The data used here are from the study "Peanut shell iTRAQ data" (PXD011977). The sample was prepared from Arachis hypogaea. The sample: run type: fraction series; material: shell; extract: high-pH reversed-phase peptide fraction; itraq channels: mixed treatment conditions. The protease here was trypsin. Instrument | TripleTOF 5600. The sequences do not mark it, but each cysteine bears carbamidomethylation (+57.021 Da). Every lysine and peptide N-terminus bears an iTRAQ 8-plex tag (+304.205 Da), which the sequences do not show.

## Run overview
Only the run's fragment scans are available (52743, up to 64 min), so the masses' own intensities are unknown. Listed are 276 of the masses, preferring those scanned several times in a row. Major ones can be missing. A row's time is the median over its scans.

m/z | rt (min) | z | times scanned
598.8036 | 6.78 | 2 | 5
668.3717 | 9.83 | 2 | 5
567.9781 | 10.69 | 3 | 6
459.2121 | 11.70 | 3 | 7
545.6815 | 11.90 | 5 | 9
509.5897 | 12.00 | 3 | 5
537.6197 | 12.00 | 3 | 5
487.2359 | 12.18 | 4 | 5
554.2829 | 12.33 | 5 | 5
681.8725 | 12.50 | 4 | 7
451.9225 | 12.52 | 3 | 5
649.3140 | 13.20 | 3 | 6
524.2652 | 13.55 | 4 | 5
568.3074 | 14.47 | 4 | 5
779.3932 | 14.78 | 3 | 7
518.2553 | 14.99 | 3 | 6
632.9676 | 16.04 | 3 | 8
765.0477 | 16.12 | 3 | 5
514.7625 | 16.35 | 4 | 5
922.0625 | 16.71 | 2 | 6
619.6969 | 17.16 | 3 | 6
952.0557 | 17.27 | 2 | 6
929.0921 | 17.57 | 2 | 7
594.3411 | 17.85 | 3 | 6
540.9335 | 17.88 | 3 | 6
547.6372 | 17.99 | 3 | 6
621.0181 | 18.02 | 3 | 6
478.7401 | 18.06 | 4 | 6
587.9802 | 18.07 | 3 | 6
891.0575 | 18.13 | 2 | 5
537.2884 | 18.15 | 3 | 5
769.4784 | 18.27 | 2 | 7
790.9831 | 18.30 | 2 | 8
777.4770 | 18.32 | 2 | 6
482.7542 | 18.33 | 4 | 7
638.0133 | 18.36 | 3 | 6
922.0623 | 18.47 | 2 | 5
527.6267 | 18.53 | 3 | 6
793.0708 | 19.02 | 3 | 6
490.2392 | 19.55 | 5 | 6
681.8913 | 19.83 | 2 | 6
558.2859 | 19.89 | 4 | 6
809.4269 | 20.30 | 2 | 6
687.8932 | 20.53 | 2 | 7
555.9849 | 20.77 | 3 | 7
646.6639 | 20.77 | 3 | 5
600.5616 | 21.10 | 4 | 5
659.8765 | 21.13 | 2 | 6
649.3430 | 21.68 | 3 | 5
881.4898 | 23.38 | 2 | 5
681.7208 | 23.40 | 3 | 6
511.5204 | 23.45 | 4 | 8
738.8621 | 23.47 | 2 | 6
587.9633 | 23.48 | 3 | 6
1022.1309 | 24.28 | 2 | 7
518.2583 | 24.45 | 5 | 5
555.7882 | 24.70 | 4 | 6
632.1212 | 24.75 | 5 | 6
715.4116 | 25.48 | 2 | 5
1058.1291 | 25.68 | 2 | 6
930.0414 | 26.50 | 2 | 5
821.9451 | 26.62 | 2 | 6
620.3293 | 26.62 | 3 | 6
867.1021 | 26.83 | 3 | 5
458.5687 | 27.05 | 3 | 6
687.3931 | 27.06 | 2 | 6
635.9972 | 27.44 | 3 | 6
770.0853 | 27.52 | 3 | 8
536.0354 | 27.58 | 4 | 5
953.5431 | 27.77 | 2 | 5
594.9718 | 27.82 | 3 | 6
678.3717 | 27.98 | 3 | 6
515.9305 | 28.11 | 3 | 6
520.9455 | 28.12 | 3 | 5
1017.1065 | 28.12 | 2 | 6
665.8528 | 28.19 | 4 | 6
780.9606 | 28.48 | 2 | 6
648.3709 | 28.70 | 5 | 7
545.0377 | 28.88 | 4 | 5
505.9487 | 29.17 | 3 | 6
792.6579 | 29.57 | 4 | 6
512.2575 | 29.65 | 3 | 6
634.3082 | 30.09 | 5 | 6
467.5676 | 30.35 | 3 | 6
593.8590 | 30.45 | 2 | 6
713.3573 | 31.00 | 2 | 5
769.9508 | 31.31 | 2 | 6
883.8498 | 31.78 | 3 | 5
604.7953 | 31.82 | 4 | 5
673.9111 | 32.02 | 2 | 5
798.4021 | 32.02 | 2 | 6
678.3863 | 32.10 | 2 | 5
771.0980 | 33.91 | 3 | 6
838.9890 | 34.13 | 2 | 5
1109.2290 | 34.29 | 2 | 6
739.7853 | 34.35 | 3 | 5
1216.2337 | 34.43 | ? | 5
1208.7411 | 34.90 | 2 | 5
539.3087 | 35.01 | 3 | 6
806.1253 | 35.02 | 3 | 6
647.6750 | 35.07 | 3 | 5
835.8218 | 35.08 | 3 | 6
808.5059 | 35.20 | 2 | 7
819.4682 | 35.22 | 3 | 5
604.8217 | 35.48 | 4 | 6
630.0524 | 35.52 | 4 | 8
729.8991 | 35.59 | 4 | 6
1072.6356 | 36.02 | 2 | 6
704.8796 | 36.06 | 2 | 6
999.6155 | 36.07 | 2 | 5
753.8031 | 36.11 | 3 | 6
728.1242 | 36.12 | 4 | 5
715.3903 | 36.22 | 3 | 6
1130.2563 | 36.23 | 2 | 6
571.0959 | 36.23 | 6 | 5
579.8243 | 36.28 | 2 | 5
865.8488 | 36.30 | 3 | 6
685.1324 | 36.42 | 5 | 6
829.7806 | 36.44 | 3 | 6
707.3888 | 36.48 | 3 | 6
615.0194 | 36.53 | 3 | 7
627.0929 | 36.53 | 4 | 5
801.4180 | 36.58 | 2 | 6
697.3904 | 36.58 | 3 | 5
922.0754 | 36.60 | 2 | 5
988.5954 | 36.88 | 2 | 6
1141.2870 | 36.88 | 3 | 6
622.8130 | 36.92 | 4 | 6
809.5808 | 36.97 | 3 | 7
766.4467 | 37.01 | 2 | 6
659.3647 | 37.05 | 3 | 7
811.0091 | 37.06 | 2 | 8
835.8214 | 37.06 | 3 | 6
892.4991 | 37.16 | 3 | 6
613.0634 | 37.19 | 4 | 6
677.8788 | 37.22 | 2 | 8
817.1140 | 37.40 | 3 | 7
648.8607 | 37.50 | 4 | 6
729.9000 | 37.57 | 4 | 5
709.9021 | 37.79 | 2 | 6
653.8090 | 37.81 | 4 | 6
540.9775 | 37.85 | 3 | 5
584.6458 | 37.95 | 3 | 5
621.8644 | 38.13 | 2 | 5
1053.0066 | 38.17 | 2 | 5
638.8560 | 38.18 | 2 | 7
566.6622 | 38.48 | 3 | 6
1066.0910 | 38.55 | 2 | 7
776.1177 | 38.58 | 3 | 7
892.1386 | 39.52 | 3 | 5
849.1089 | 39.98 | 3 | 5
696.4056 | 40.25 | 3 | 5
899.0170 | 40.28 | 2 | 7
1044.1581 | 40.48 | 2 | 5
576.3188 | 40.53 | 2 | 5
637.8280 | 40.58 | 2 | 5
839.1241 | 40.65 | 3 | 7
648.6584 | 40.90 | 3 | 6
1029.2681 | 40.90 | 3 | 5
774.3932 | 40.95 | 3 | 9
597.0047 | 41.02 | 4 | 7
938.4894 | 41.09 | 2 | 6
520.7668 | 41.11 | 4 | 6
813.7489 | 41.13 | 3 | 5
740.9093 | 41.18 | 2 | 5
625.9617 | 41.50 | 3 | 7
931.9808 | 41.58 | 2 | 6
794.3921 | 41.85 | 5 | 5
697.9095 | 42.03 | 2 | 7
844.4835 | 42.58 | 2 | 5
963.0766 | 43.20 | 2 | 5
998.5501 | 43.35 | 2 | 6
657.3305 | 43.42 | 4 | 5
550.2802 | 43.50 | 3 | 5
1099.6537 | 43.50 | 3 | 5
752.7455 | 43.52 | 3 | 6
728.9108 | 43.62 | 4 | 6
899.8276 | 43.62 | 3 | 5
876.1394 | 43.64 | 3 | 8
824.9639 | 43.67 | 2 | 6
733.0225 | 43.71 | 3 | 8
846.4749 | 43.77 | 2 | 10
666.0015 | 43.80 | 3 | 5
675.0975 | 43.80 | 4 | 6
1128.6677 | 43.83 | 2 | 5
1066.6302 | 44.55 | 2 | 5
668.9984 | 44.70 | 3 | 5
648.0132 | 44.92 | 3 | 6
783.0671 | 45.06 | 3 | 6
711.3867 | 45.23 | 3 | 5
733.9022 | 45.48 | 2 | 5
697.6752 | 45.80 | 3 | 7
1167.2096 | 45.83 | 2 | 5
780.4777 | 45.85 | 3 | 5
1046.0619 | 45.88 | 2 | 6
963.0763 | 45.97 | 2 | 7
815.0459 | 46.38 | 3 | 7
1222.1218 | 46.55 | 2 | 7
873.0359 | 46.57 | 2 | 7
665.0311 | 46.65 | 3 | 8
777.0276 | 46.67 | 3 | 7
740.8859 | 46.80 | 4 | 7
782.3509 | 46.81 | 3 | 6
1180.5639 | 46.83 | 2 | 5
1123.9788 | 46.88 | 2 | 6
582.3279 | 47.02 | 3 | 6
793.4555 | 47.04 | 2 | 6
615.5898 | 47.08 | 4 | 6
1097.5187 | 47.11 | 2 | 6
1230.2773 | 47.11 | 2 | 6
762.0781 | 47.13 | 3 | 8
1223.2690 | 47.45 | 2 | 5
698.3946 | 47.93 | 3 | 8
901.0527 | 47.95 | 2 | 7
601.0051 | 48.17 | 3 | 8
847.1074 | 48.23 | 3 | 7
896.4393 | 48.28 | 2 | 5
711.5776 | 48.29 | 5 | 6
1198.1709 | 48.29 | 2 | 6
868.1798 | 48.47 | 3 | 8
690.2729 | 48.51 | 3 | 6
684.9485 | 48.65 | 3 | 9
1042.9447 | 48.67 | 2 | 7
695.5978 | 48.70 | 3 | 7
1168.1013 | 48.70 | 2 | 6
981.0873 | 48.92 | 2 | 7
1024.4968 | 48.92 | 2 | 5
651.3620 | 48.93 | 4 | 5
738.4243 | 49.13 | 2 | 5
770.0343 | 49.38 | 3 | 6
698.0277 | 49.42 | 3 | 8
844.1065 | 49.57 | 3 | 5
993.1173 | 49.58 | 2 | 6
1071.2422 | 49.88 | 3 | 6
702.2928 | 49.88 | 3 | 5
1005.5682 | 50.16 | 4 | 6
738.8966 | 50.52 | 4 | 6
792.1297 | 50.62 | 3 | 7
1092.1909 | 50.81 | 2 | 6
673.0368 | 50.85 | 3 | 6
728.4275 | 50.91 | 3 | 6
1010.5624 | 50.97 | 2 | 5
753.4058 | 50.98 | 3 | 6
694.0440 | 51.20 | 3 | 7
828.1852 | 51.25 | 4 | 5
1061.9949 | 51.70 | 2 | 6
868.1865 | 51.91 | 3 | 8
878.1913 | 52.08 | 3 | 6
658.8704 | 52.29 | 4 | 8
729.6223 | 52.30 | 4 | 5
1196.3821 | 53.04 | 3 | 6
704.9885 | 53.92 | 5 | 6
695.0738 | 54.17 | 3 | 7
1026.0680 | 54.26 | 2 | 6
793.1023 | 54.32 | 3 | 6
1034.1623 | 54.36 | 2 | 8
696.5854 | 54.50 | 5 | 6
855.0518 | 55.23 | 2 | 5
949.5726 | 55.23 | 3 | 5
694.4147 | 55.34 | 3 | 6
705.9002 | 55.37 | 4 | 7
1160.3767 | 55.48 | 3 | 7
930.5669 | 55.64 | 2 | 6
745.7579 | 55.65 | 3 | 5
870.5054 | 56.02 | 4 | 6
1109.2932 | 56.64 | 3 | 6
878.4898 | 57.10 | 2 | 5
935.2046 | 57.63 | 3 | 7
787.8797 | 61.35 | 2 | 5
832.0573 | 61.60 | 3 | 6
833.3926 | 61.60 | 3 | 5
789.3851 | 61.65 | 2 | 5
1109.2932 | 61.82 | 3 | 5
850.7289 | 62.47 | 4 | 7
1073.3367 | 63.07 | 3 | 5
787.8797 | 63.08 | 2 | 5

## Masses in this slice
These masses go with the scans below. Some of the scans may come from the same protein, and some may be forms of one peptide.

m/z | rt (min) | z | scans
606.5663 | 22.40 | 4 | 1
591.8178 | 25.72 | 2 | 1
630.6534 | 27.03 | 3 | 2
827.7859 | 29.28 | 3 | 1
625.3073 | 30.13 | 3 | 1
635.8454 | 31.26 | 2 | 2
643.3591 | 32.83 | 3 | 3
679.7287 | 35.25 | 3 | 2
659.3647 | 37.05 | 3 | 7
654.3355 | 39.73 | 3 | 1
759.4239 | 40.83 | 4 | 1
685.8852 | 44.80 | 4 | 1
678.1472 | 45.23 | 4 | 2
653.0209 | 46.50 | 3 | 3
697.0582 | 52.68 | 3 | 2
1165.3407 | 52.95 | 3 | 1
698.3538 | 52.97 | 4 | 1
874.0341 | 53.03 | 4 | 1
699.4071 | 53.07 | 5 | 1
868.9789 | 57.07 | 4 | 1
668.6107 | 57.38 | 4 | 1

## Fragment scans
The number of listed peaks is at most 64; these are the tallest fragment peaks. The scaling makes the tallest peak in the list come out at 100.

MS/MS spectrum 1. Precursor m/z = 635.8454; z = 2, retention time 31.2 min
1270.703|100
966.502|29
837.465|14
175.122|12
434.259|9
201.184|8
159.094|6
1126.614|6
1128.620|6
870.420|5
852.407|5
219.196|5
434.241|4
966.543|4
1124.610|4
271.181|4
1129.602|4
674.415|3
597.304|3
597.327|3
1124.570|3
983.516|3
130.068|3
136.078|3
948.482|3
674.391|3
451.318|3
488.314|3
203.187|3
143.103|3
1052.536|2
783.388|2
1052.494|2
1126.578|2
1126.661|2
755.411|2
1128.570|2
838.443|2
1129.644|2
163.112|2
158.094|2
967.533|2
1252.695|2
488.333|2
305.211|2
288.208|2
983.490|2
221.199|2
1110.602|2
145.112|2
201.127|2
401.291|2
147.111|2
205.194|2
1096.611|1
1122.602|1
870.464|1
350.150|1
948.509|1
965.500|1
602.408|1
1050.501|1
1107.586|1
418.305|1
Peak labels:
y6	837.465
y1	175.122
b1	434.259
immonium W	159.094
b4	870.420
b4-H2O	852.407
y2-NH3	271.181
b2	597.327
b5	983.516
immonium Y	136.078
y5	674.391
y4	488.314
b3	783.388
a3	755.411
y1-NH3	158.094
y2	288.208
y3	401.291
b6	1096.611
b5-H2O	965.500
Rank 1: EYWSLLR
How sure: very strong

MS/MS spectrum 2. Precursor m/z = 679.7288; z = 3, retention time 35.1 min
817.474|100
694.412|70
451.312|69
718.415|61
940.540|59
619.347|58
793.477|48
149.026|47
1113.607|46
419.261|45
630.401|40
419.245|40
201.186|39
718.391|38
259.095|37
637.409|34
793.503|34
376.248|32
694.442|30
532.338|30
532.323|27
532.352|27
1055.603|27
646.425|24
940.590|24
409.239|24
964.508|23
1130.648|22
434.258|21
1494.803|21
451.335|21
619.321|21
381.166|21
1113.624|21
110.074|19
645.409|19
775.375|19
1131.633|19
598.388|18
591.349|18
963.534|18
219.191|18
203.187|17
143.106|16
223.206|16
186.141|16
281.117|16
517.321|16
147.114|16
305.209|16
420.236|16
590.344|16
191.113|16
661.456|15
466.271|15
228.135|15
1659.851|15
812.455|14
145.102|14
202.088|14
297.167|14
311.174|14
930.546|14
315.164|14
Peak labels:
b5	817.474
y3	694.412
y1	451.312
b4	718.415
b3	619.347
y4	793.477
y2	637.409
b1	434.258
b8-H2O	1113.624
b8	1131.633
a3	591.349
b6	930.546
internal-INS	315.164
Rank 1: ENAVVINSIVGWK
How sure: very strong

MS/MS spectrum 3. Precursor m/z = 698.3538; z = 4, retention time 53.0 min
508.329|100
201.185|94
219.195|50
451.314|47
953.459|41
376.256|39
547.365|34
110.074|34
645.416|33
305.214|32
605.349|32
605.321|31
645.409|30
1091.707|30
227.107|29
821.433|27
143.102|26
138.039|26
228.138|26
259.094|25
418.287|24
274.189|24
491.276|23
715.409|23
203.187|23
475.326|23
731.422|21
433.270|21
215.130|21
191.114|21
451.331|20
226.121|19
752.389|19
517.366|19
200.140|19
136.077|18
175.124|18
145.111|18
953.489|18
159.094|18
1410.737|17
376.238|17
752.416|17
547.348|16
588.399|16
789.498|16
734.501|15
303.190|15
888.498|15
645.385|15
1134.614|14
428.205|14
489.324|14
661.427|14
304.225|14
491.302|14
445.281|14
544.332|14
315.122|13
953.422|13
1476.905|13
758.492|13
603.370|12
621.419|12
Peak labels:
y1	451.314
immonium H	110.074
tag ion	305.214
b2	605.349
y3	645.409
b4-H2O	821.433
b5	953.489
immonium W	159.094
y10	1410.737
b3	752.416
y8	1134.614
b1	491.302
y4	758.492
Rank 1: WNFSNLENAFEDGGFLHGK
How sure: strong

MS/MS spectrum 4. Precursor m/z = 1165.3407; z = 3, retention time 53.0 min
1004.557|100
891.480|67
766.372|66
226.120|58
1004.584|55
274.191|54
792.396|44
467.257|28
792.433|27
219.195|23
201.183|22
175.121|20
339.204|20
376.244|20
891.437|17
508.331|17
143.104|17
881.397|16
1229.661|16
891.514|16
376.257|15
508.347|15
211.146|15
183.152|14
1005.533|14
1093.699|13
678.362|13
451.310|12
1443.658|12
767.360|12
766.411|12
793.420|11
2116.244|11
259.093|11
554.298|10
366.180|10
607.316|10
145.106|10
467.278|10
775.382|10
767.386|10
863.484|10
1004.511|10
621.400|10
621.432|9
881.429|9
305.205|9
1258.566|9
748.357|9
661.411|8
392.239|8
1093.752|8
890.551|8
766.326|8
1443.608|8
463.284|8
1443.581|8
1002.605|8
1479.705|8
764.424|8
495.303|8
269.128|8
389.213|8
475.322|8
Peak labels:
b1	376.244
y2	508.347
b5	1093.699
y1	451.310
b15	2116.244
y3	621.432
b4	661.411
b2	475.322
Rank 1: AVSVKPQTGIEGLNIAEDVTQLIGK picked at isotope +1
How sure: weak
Lower-ranked matches: AVSVKPQTGIEGLNIAEDVTQ[Deamidated]LIGK (very weak); AVSVKPQTGIEGLN[Deamidated]IAEDVTQLIGK (very weak)

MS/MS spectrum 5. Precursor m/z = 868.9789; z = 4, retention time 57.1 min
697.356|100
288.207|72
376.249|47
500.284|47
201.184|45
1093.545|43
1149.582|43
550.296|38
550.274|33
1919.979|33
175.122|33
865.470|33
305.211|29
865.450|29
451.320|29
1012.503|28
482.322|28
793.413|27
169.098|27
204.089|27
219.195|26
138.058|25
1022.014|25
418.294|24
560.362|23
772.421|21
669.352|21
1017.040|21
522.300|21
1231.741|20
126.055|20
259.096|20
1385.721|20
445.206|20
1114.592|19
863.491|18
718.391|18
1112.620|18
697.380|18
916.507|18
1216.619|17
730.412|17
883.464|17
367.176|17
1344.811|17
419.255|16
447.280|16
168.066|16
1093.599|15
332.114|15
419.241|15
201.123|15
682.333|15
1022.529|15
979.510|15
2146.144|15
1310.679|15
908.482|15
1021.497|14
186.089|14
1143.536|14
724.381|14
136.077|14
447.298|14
Peak labels:
b3	697.356
y2	288.207
y4	500.284
b7	1093.545
b2	550.296
y13	1919.979
y1	175.122
tag ion	305.211
b5	865.450
y14(2+)	1017.040
a2	522.300
y7	1231.741
y8	1344.811
b1	419.255
y15	2146.144
Rank 1: NMFPAIDFSLIESDEDILWKPDIR
How sure: very strong

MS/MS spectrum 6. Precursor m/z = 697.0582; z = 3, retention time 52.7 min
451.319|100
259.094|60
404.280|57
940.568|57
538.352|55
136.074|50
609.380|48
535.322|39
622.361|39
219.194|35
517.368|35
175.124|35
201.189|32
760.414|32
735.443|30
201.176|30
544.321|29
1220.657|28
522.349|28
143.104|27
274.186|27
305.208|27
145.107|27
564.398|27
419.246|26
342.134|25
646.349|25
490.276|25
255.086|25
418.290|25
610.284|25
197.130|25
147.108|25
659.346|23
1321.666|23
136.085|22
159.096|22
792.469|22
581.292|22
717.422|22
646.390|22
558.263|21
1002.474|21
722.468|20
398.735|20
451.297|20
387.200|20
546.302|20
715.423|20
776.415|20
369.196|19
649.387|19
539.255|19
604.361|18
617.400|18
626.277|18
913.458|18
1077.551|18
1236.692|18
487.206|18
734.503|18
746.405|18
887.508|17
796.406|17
Peak labels:
y1	451.319
b1	404.280
y2	538.352
y3	609.380
b2	535.322
b3	622.361
b4	735.443
b8	1220.657
b4-H2O	717.422
y4	722.468
Rank 1: VMSILNEEFLASK
How sure: very strong

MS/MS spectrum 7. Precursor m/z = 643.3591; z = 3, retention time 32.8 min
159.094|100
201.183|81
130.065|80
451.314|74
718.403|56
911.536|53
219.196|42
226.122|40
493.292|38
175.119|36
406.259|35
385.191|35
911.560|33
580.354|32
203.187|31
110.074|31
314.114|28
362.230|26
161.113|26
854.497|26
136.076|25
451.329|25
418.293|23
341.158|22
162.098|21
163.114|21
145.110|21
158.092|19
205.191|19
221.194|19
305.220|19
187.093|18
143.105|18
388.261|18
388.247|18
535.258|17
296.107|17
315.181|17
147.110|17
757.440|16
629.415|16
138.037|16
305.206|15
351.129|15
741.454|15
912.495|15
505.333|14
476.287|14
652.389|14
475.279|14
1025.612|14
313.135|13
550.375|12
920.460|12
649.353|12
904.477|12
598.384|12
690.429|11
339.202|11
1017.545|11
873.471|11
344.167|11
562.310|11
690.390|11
Peak labels:
immonium W	159.094
b4	718.403
y8	911.536
b2	493.292
y1	175.119
b1	406.259
y1-NH3	158.092
b2-H2O	475.279
b5	904.477
internal-PQI	339.202
Rank 1: TSPQWLGPQIEVIR
How sure: very strong

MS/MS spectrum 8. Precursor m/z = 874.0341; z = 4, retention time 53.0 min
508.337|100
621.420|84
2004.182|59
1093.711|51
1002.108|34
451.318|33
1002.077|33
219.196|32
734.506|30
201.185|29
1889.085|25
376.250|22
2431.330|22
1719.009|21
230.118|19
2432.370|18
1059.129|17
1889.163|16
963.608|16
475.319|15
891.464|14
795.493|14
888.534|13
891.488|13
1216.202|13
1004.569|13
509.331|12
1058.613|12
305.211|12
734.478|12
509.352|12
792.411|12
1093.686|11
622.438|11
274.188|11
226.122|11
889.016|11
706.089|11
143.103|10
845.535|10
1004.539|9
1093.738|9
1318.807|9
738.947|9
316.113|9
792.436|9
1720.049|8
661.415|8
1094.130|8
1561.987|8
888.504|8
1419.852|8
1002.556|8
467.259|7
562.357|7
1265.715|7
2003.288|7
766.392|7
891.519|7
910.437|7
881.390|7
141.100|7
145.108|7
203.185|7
Peak labels:
y2	508.337
y3	621.420
b5	1093.711
y1	451.318
b14(2+)	1002.077
y4	734.506
b1	376.250
b18	2431.330
b11	1719.009
b13	1889.163
y6	963.608
b2	475.319
b10(2+)	795.493
b12(2+)	888.534
b18(2+)	1216.202
b15(2+)	1058.613
tag ion	305.211
y5-NH3	845.535
b7	1318.807
b9(2+)	738.947
internal-AED	316.113
b4	661.415
b16(2+)	1094.130
b8	1419.852
b3	562.357
b19(2+)	1265.715
Rank 1: AVSVKPQTGIEGLNIAEDVTQLIGK
How sure: very strong

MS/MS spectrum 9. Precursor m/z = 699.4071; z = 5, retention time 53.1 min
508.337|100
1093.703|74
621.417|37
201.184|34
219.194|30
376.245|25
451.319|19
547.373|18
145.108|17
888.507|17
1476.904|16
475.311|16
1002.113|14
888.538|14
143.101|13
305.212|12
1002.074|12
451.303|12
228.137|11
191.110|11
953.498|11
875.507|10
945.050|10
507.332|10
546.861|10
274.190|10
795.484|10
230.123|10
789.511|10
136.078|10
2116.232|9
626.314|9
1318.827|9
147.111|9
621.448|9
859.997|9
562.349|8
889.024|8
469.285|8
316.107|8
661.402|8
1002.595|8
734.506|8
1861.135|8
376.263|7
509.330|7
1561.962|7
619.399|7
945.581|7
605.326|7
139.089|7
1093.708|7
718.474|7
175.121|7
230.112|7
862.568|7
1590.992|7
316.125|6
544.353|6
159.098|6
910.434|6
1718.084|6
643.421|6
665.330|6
The same neutral mass as scan 8, in a different charge state and at about the same time. The peaks in common include scan 8's b7, b10(2+), b12(2+), b14(2+), y1, y2, y3 and y4.
Peak labels:
y2	508.337
y3	621.417
b1	376.245
y1	451.319
b5(2+)	547.373
b9	1476.904
b2	475.311
b12(2+)	888.538
tag ion	305.212
b14(2+)	1002.074
b10(2+)	795.484
b15	2116.232
internal-PQTGIE	626.314
b7	1318.827
b3	562.349
y4	734.506
b5	1093.708
internal-VSVK	718.474
y5	862.568
Rank 1: AVSVKPQTGIEGLNIAEDVTQLIGK
How sure: very strong

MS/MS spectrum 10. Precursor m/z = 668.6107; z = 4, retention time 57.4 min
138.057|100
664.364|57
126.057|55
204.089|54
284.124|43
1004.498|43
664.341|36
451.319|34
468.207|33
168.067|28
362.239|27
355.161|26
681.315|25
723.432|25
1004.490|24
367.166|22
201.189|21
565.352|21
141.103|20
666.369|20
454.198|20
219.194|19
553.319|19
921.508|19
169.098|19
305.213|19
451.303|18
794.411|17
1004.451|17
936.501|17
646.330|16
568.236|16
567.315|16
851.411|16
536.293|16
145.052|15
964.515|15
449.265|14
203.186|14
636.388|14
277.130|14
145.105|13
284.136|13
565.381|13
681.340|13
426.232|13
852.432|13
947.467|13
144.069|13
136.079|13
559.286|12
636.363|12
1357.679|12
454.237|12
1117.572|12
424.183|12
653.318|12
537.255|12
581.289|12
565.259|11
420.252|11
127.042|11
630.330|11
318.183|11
Peak labels: no ion series assigned
Rank 1: unidentified

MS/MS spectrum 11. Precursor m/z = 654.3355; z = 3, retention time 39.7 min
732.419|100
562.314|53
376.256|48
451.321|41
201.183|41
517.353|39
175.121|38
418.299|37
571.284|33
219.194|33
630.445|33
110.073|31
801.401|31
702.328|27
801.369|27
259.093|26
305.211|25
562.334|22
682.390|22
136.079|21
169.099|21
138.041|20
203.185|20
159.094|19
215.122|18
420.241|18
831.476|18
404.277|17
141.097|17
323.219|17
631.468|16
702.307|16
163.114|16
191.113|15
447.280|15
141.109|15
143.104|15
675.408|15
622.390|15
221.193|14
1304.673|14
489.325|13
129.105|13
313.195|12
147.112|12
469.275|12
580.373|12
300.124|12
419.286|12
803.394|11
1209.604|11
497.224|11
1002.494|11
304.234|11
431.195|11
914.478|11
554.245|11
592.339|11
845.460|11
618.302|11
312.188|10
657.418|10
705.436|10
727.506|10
Peak labels:
b5	732.419
b3	562.314
b1	376.256
y1	175.121
y5	571.284
immonium H	110.073
y7	801.401
y6	702.328
b6	831.476
b2	447.280
b4	675.408
a2	419.286
y4-NH3	497.224
y8	914.478
y5-NH3	554.245
Rank 1: AADLGVESIVMGMAHR
How sure: very strong

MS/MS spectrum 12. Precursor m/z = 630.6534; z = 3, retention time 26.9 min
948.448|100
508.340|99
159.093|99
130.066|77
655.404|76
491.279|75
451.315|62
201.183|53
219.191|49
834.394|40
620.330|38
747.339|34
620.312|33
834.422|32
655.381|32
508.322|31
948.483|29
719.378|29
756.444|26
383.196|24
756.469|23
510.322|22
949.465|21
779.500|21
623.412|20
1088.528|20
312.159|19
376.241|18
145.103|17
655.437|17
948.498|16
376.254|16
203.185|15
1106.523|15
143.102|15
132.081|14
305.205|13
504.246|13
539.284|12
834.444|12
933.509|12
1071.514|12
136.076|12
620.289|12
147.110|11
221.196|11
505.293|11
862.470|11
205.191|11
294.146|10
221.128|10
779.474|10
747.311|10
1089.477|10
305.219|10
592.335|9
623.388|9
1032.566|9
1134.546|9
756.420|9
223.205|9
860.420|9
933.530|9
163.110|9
Peak labels:
b6	948.448
y2	508.340
immonium W	159.093
y3	655.404
b2	491.279
y1	451.315
b3	620.312
b5	834.422
b4	719.378
y4	756.444
b1	376.254
a3	592.335
b7	1134.546
Rank 1: ADEVDNWTFGK
How sure: very strong

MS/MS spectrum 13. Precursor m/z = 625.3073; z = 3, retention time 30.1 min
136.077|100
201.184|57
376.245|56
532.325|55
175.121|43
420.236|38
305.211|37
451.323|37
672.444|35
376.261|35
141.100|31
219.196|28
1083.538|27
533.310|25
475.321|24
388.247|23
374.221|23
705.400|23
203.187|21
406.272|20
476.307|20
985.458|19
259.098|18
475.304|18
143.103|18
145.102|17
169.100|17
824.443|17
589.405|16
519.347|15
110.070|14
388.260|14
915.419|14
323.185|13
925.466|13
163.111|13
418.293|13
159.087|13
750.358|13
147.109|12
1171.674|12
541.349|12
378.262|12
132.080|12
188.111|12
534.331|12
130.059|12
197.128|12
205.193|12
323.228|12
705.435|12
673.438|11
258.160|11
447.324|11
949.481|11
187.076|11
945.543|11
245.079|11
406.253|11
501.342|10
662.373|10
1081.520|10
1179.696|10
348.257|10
Peak labels:
immonium Y	136.077
y4	532.325
y1	175.121
tag ion	305.211
b4	705.400
y6	824.443
b2	519.347
y7	925.466
a1	378.262
b6	949.481
b1	406.253
b2-H2O	501.342
Rank 1: TLADEDTYEPFLR
How sure: very strong

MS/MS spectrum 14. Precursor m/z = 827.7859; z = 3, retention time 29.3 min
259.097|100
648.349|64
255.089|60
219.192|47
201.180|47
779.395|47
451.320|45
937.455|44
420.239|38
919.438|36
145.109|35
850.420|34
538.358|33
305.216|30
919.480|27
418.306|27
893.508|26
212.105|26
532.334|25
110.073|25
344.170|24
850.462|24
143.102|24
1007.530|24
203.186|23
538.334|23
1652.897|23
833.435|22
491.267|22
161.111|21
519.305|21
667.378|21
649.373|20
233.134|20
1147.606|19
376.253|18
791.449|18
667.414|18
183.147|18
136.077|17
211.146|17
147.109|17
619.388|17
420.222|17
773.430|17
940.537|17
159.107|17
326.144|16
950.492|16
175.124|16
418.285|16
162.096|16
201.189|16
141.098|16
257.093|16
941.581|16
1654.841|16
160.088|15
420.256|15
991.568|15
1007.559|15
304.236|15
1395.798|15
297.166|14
Peak labels:
b3	648.349
b4	779.395
y1	451.320
b6	937.455
b1	420.239
b6-H2O	919.438
b5	850.420
y2	538.358
b2	519.305
y9(2+)	667.378
y3-H2O	649.373
b8	1147.606
internal-NPN	326.144
y6	991.568
Rank 1: DVEMASPILDNPNLESK picked at isotope +1
How sure: strong
Lower-ranked matches: DVEMASPILDN[Deamidated]PNLESK (very weak)
The extra dalton could be deamidation or an isotope peak.

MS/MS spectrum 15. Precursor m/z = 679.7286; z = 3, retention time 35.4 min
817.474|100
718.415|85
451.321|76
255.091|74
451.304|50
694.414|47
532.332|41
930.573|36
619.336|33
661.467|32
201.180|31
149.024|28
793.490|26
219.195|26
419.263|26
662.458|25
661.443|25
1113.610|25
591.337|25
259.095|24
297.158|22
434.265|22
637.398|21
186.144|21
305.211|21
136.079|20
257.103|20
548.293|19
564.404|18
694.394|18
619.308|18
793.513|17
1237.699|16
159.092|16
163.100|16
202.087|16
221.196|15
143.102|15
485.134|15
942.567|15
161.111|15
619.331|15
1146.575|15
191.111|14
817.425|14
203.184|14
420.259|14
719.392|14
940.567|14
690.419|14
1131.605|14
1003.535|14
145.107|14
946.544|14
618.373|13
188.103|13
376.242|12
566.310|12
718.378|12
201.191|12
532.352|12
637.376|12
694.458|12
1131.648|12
The same precursor as scan 2 and at about the same time. Recurring here: scan 2's b3, b4, b5, b8, y1, y2, y3 and y4.
Peak labels:
b5	817.474
b4	718.415
y1	451.321
y3	694.414
b6	930.573
b3	619.336
y4	793.490
b8-H2O	1113.610
a3	591.337
y2	637.398
b2	548.293
immonium W	159.092
b8	1131.648
Rank 1: ENAVVINSIVGWK
How sure: very strong

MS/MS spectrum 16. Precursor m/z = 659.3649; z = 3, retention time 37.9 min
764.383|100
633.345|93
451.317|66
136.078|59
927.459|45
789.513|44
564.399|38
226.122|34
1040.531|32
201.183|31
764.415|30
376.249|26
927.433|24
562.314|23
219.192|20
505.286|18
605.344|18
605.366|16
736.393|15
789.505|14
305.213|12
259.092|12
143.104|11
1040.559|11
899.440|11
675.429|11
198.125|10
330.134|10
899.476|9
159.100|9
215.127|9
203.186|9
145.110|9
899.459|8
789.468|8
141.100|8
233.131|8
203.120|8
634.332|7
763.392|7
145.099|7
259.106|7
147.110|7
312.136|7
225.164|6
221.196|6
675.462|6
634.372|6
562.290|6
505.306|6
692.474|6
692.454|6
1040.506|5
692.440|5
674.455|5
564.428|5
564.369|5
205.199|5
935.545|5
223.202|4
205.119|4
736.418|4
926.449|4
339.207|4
Peak labels:
b5	764.383
b4	633.345
y1	451.317
immonium Y	136.078
b6	927.459
y4	789.513
y2	564.399
b7	1040.531
b1	376.249
b3	562.314
b2	505.286
a5	736.393
tag ion	305.213
y3-NH3	675.429
a6	899.459
y3	692.454
y10(2+)	736.418
Rank 1: AEGAMYLFPQIK
How sure: very strong

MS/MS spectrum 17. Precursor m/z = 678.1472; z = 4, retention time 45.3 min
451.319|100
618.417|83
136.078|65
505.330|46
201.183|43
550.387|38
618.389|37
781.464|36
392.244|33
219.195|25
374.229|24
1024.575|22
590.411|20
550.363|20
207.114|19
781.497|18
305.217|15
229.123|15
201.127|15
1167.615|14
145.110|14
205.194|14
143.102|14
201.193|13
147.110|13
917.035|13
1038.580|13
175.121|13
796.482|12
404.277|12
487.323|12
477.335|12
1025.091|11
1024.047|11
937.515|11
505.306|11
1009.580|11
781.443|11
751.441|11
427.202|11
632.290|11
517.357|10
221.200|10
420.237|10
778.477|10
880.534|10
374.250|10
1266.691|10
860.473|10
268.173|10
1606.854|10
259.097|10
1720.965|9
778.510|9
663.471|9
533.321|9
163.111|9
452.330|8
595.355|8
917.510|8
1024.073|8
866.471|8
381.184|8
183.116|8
Peak labels:
y1	451.319
b3	618.417
immonium Y	136.078
b2	505.330
y2	550.387
b4	781.464
b1	392.244
a3	590.411
b14(2+)	917.035
b2-H2O	487.323
a2	477.335
b6	1009.580
b5	880.534
b13(2+)	860.473
b12	1606.854
y4	778.510
y3	663.471
b16(2+)	1024.073
Rank 1: SLLYVETADRPGLLVDLVK
How sure: very strong

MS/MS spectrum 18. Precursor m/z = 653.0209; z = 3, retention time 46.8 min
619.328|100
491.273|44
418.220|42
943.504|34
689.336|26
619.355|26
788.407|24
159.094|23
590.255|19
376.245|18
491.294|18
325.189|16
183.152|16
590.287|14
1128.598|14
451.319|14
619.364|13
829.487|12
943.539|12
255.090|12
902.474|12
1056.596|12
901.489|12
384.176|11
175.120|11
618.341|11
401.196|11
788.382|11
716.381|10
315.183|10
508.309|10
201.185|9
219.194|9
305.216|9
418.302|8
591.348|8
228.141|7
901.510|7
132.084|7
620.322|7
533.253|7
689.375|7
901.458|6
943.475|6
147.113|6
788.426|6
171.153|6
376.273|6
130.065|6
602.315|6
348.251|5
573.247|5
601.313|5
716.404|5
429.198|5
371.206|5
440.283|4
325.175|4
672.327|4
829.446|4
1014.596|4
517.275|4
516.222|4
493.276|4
Peak labels:
b3	619.328
b2	491.273
y3	418.220
b6	943.504
y6	689.336
y7	788.407
immonium W	159.094
b1	376.245
internal-PLN	325.189
y10	1128.598
b5	829.487
b7	1056.596
y8	901.489
y1	175.120
y3-NH3	401.196
b4	716.381
a3	591.348
y4	533.253
b3-NH3	602.315
a1	348.251
y5-NH3	573.247
internal-NILV	440.283
y4-NH3	516.222
Rank 1: ADQPLNILVVGDWGR
How sure: very strong

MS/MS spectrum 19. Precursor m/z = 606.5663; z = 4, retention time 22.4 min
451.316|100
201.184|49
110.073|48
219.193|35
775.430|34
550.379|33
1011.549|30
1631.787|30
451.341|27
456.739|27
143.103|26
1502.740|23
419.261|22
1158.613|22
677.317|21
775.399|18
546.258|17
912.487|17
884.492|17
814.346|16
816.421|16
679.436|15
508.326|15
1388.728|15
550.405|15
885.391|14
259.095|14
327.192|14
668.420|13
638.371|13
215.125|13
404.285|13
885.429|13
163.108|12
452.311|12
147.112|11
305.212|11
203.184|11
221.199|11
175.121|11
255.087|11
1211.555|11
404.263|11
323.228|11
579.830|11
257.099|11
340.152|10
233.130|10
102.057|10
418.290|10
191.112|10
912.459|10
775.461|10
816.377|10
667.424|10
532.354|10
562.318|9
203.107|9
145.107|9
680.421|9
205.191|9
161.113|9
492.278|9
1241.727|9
Peak labels:
y1	451.316
immonium H	110.073
b5	775.430
y2	550.379
b7	1011.549
b12	1631.787
b6(2+)	456.739
b11	1502.740
b1	419.261
b8	1158.613
b6	912.487
a6	884.492
y11-NH3(2+)	816.421
y3	679.436
b10	1388.728
tag ion	305.212
Rank 1: NLGADHVFTENELEVK
How sure: very strong

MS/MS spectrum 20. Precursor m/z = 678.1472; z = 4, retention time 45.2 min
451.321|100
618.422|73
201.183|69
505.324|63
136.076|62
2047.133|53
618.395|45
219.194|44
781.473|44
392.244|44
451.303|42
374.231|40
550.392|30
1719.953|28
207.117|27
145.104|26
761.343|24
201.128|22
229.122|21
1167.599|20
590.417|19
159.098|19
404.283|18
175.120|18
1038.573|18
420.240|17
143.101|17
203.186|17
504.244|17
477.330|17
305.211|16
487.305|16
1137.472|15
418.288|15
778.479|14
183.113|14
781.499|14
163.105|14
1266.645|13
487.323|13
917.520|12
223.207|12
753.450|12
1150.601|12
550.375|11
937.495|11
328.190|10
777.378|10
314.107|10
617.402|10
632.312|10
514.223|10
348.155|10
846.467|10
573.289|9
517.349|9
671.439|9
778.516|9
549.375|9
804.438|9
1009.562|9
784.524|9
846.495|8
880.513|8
The same precursor as scan 17 and at about the same time. Recurring here: that scan's b1, b2, b3, b4, y1 and y2.
Peak labels:
y1	451.321
b3	618.422
b2	505.324
immonium Y	136.076
b16	2047.133
b4	781.473
b1	392.244
y2	550.392
b13	1719.953
a3	590.417
a2	477.330
tag ion	305.211
b2-H2O	487.323
Rank 1: SLLYVETADRPGLLVDLVK
How sure: strong

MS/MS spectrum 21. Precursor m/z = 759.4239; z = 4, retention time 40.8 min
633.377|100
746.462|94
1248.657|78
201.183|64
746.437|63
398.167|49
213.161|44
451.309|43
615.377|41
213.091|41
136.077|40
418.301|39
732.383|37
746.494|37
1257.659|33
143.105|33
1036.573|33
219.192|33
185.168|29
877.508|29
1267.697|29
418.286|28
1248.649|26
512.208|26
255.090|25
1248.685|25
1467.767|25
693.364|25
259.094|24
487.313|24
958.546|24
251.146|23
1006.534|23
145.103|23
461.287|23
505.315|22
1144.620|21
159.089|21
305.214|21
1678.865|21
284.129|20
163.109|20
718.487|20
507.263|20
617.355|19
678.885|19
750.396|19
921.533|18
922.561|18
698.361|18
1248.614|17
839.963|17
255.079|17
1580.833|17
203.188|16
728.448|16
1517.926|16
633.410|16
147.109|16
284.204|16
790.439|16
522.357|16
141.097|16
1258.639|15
Peak labels:
b3	633.377
b4	746.462
y8	1248.657
internal-PDAN	398.167
b3-H2O	615.377
b1	418.301
b9	1257.659
y6	1036.573
internal-PDANN	512.208
b2-H2O	487.313
b6	958.546
y5(2+)	461.287
immonium W	159.089
y9(2+)	698.361
y12(2+)	839.963
b4-H2O	728.448
y11(2+)	790.439
Rank 1: LSQLPDANNVVIAFPDDGAWKR
How sure: very strong

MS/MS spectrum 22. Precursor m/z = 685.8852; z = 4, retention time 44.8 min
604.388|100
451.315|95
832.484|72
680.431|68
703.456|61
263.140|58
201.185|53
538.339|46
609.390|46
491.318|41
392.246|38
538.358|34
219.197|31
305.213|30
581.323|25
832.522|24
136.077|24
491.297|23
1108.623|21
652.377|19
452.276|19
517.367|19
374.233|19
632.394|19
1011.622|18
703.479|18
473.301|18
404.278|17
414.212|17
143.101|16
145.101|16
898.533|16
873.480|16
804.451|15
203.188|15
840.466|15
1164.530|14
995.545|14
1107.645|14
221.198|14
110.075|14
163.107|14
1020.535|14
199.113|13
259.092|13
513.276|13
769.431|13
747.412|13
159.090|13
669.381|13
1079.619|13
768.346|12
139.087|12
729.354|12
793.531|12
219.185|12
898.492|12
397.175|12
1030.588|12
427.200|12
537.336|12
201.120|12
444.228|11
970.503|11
Peak labels:
b3	604.388
y1	451.315
y4	680.431
b4	703.456
y3	609.390
b2	491.318
b1	392.246
y2	538.358
tag ion	305.213
b5	832.522
y7	1011.622
b2-H2O	473.301
Rank 1: SVLVEPTSGNTGIGLAFIAASK
How sure: strong

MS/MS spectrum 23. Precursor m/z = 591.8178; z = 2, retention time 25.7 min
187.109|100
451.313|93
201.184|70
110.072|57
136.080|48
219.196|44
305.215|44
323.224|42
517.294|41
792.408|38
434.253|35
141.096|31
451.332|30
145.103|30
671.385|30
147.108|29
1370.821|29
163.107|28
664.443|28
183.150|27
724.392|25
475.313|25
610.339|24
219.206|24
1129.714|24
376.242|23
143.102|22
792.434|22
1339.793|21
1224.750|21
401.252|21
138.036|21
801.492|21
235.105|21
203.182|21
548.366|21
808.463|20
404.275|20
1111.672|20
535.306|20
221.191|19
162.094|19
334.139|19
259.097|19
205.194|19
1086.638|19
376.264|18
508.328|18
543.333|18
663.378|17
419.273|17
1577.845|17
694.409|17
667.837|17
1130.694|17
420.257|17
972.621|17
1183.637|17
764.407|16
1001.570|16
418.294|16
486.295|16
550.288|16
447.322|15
Peak labels: no ion series assigned
Rank 1: no peptide assigned

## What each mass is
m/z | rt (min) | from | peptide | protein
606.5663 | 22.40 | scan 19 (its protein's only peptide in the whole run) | NLGADHVFTENELEVK | Enoyl-[acyl-carrier-protein] reductase, mitochondrial (A0A445BVQ2) (rests on one peptide)
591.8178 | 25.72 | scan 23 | unassigned | -
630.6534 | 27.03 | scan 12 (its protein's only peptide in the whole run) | ADEVDNWTFGK | Uncharacterized protein (A0A445DN07) (rests on one peptide)
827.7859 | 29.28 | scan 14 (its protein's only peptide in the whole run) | DVEMASPILDNPNLESK picked at isotope +1 | Macro domain-containing protein (A0A445AKG4) (rests on one peptide)
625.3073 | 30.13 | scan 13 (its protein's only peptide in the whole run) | TLADEDTYEPFLR | V-type proton ATPase subunit H (A0A444WSL6) (rests on one peptide)
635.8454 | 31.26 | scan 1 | EYWSLLR | La protein (A0A444X700)
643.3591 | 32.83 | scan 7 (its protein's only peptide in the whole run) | TSPQWLGPQIEVIR | phenylalanine ammonia-lyase (A0A444Y7Q5) (rests on one peptide)
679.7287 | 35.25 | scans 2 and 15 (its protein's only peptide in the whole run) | ENAVVINSIVGWK | Uncharacterized protein (A0A444Z2V2) (rests on one peptide)
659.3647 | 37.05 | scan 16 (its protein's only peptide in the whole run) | AEGAMYLFPQIK | alanine transaminase (A0A445EHH3) (rests on one peptide)
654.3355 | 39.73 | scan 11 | AADLGVESIVMGMAHR | 2-oxoglutarate dehydrogenase, mitochondrial (A0A444XV77)
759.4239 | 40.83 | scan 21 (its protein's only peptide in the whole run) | LSQLPDANNVVIAFPDDGAWKR | ribose-phosphate diphosphokinase (A0A444YEU5) (rests on one peptide)
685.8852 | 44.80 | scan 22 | SVLVEPTSGNTGIGLAFIAASK | Cysteine synthase (A0A444ZW85)
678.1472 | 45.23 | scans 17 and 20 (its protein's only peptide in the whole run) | SLLYVETADRPGLLVDLVK | ACT domain-containing protein ACR (A0A444XBR5) (rests on one peptide)
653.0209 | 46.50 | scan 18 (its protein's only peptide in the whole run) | ADQPLNILVVGDWGR | Purple acid phosphatase (A0A444ZSJ4) (rests on one peptide)
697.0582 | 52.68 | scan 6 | VMSILNEEFLASK | 2-oxoglutarate dehydrogenase, mitochondrial (A0A444XV77)
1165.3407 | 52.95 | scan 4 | AVSVKPQTGIEGLNIAEDVTQLIGK picked at isotope +1 (only a guess) | Cysteine synthase (A0A444ZW85), if the peptide is right
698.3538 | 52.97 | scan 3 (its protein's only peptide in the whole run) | WNFSNLENAFEDGGFLHGK | Uncharacterized protein (A0A445CHX7) (rests on one peptide)
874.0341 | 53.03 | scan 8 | AVSVKPQTGIEGLNIAEDVTQLIGK | Cysteine synthase (A0A444ZW85)
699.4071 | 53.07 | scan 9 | AVSVKPQTGIEGLNIAEDVTQLIGK | Cysteine synthase (A0A444ZW85)
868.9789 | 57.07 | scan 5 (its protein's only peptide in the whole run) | NMFPAIDFSLIESDEDILWKPDIR | Phosphoglycerate mutase-like protein (A0A445C914) (rests on one peptide)
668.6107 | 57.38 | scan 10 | unassigned | -

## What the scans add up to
- Scans 6 and 11: 2 peptides of 2-oxoglutarate dehydrogenase, mitochondrial (Ahy_B09g099598, A0A444XV77). These scans cover residues 286-301 and 554-566 of its 1024 residues.
- Scans 8, 9 and 22: 2 peptides of Cysteine synthase (Ahy_B03g063103, A0A444ZW85). These scans cover residues 61-85 and 138-159 of its 392 residues. Scan 4 may belong here too.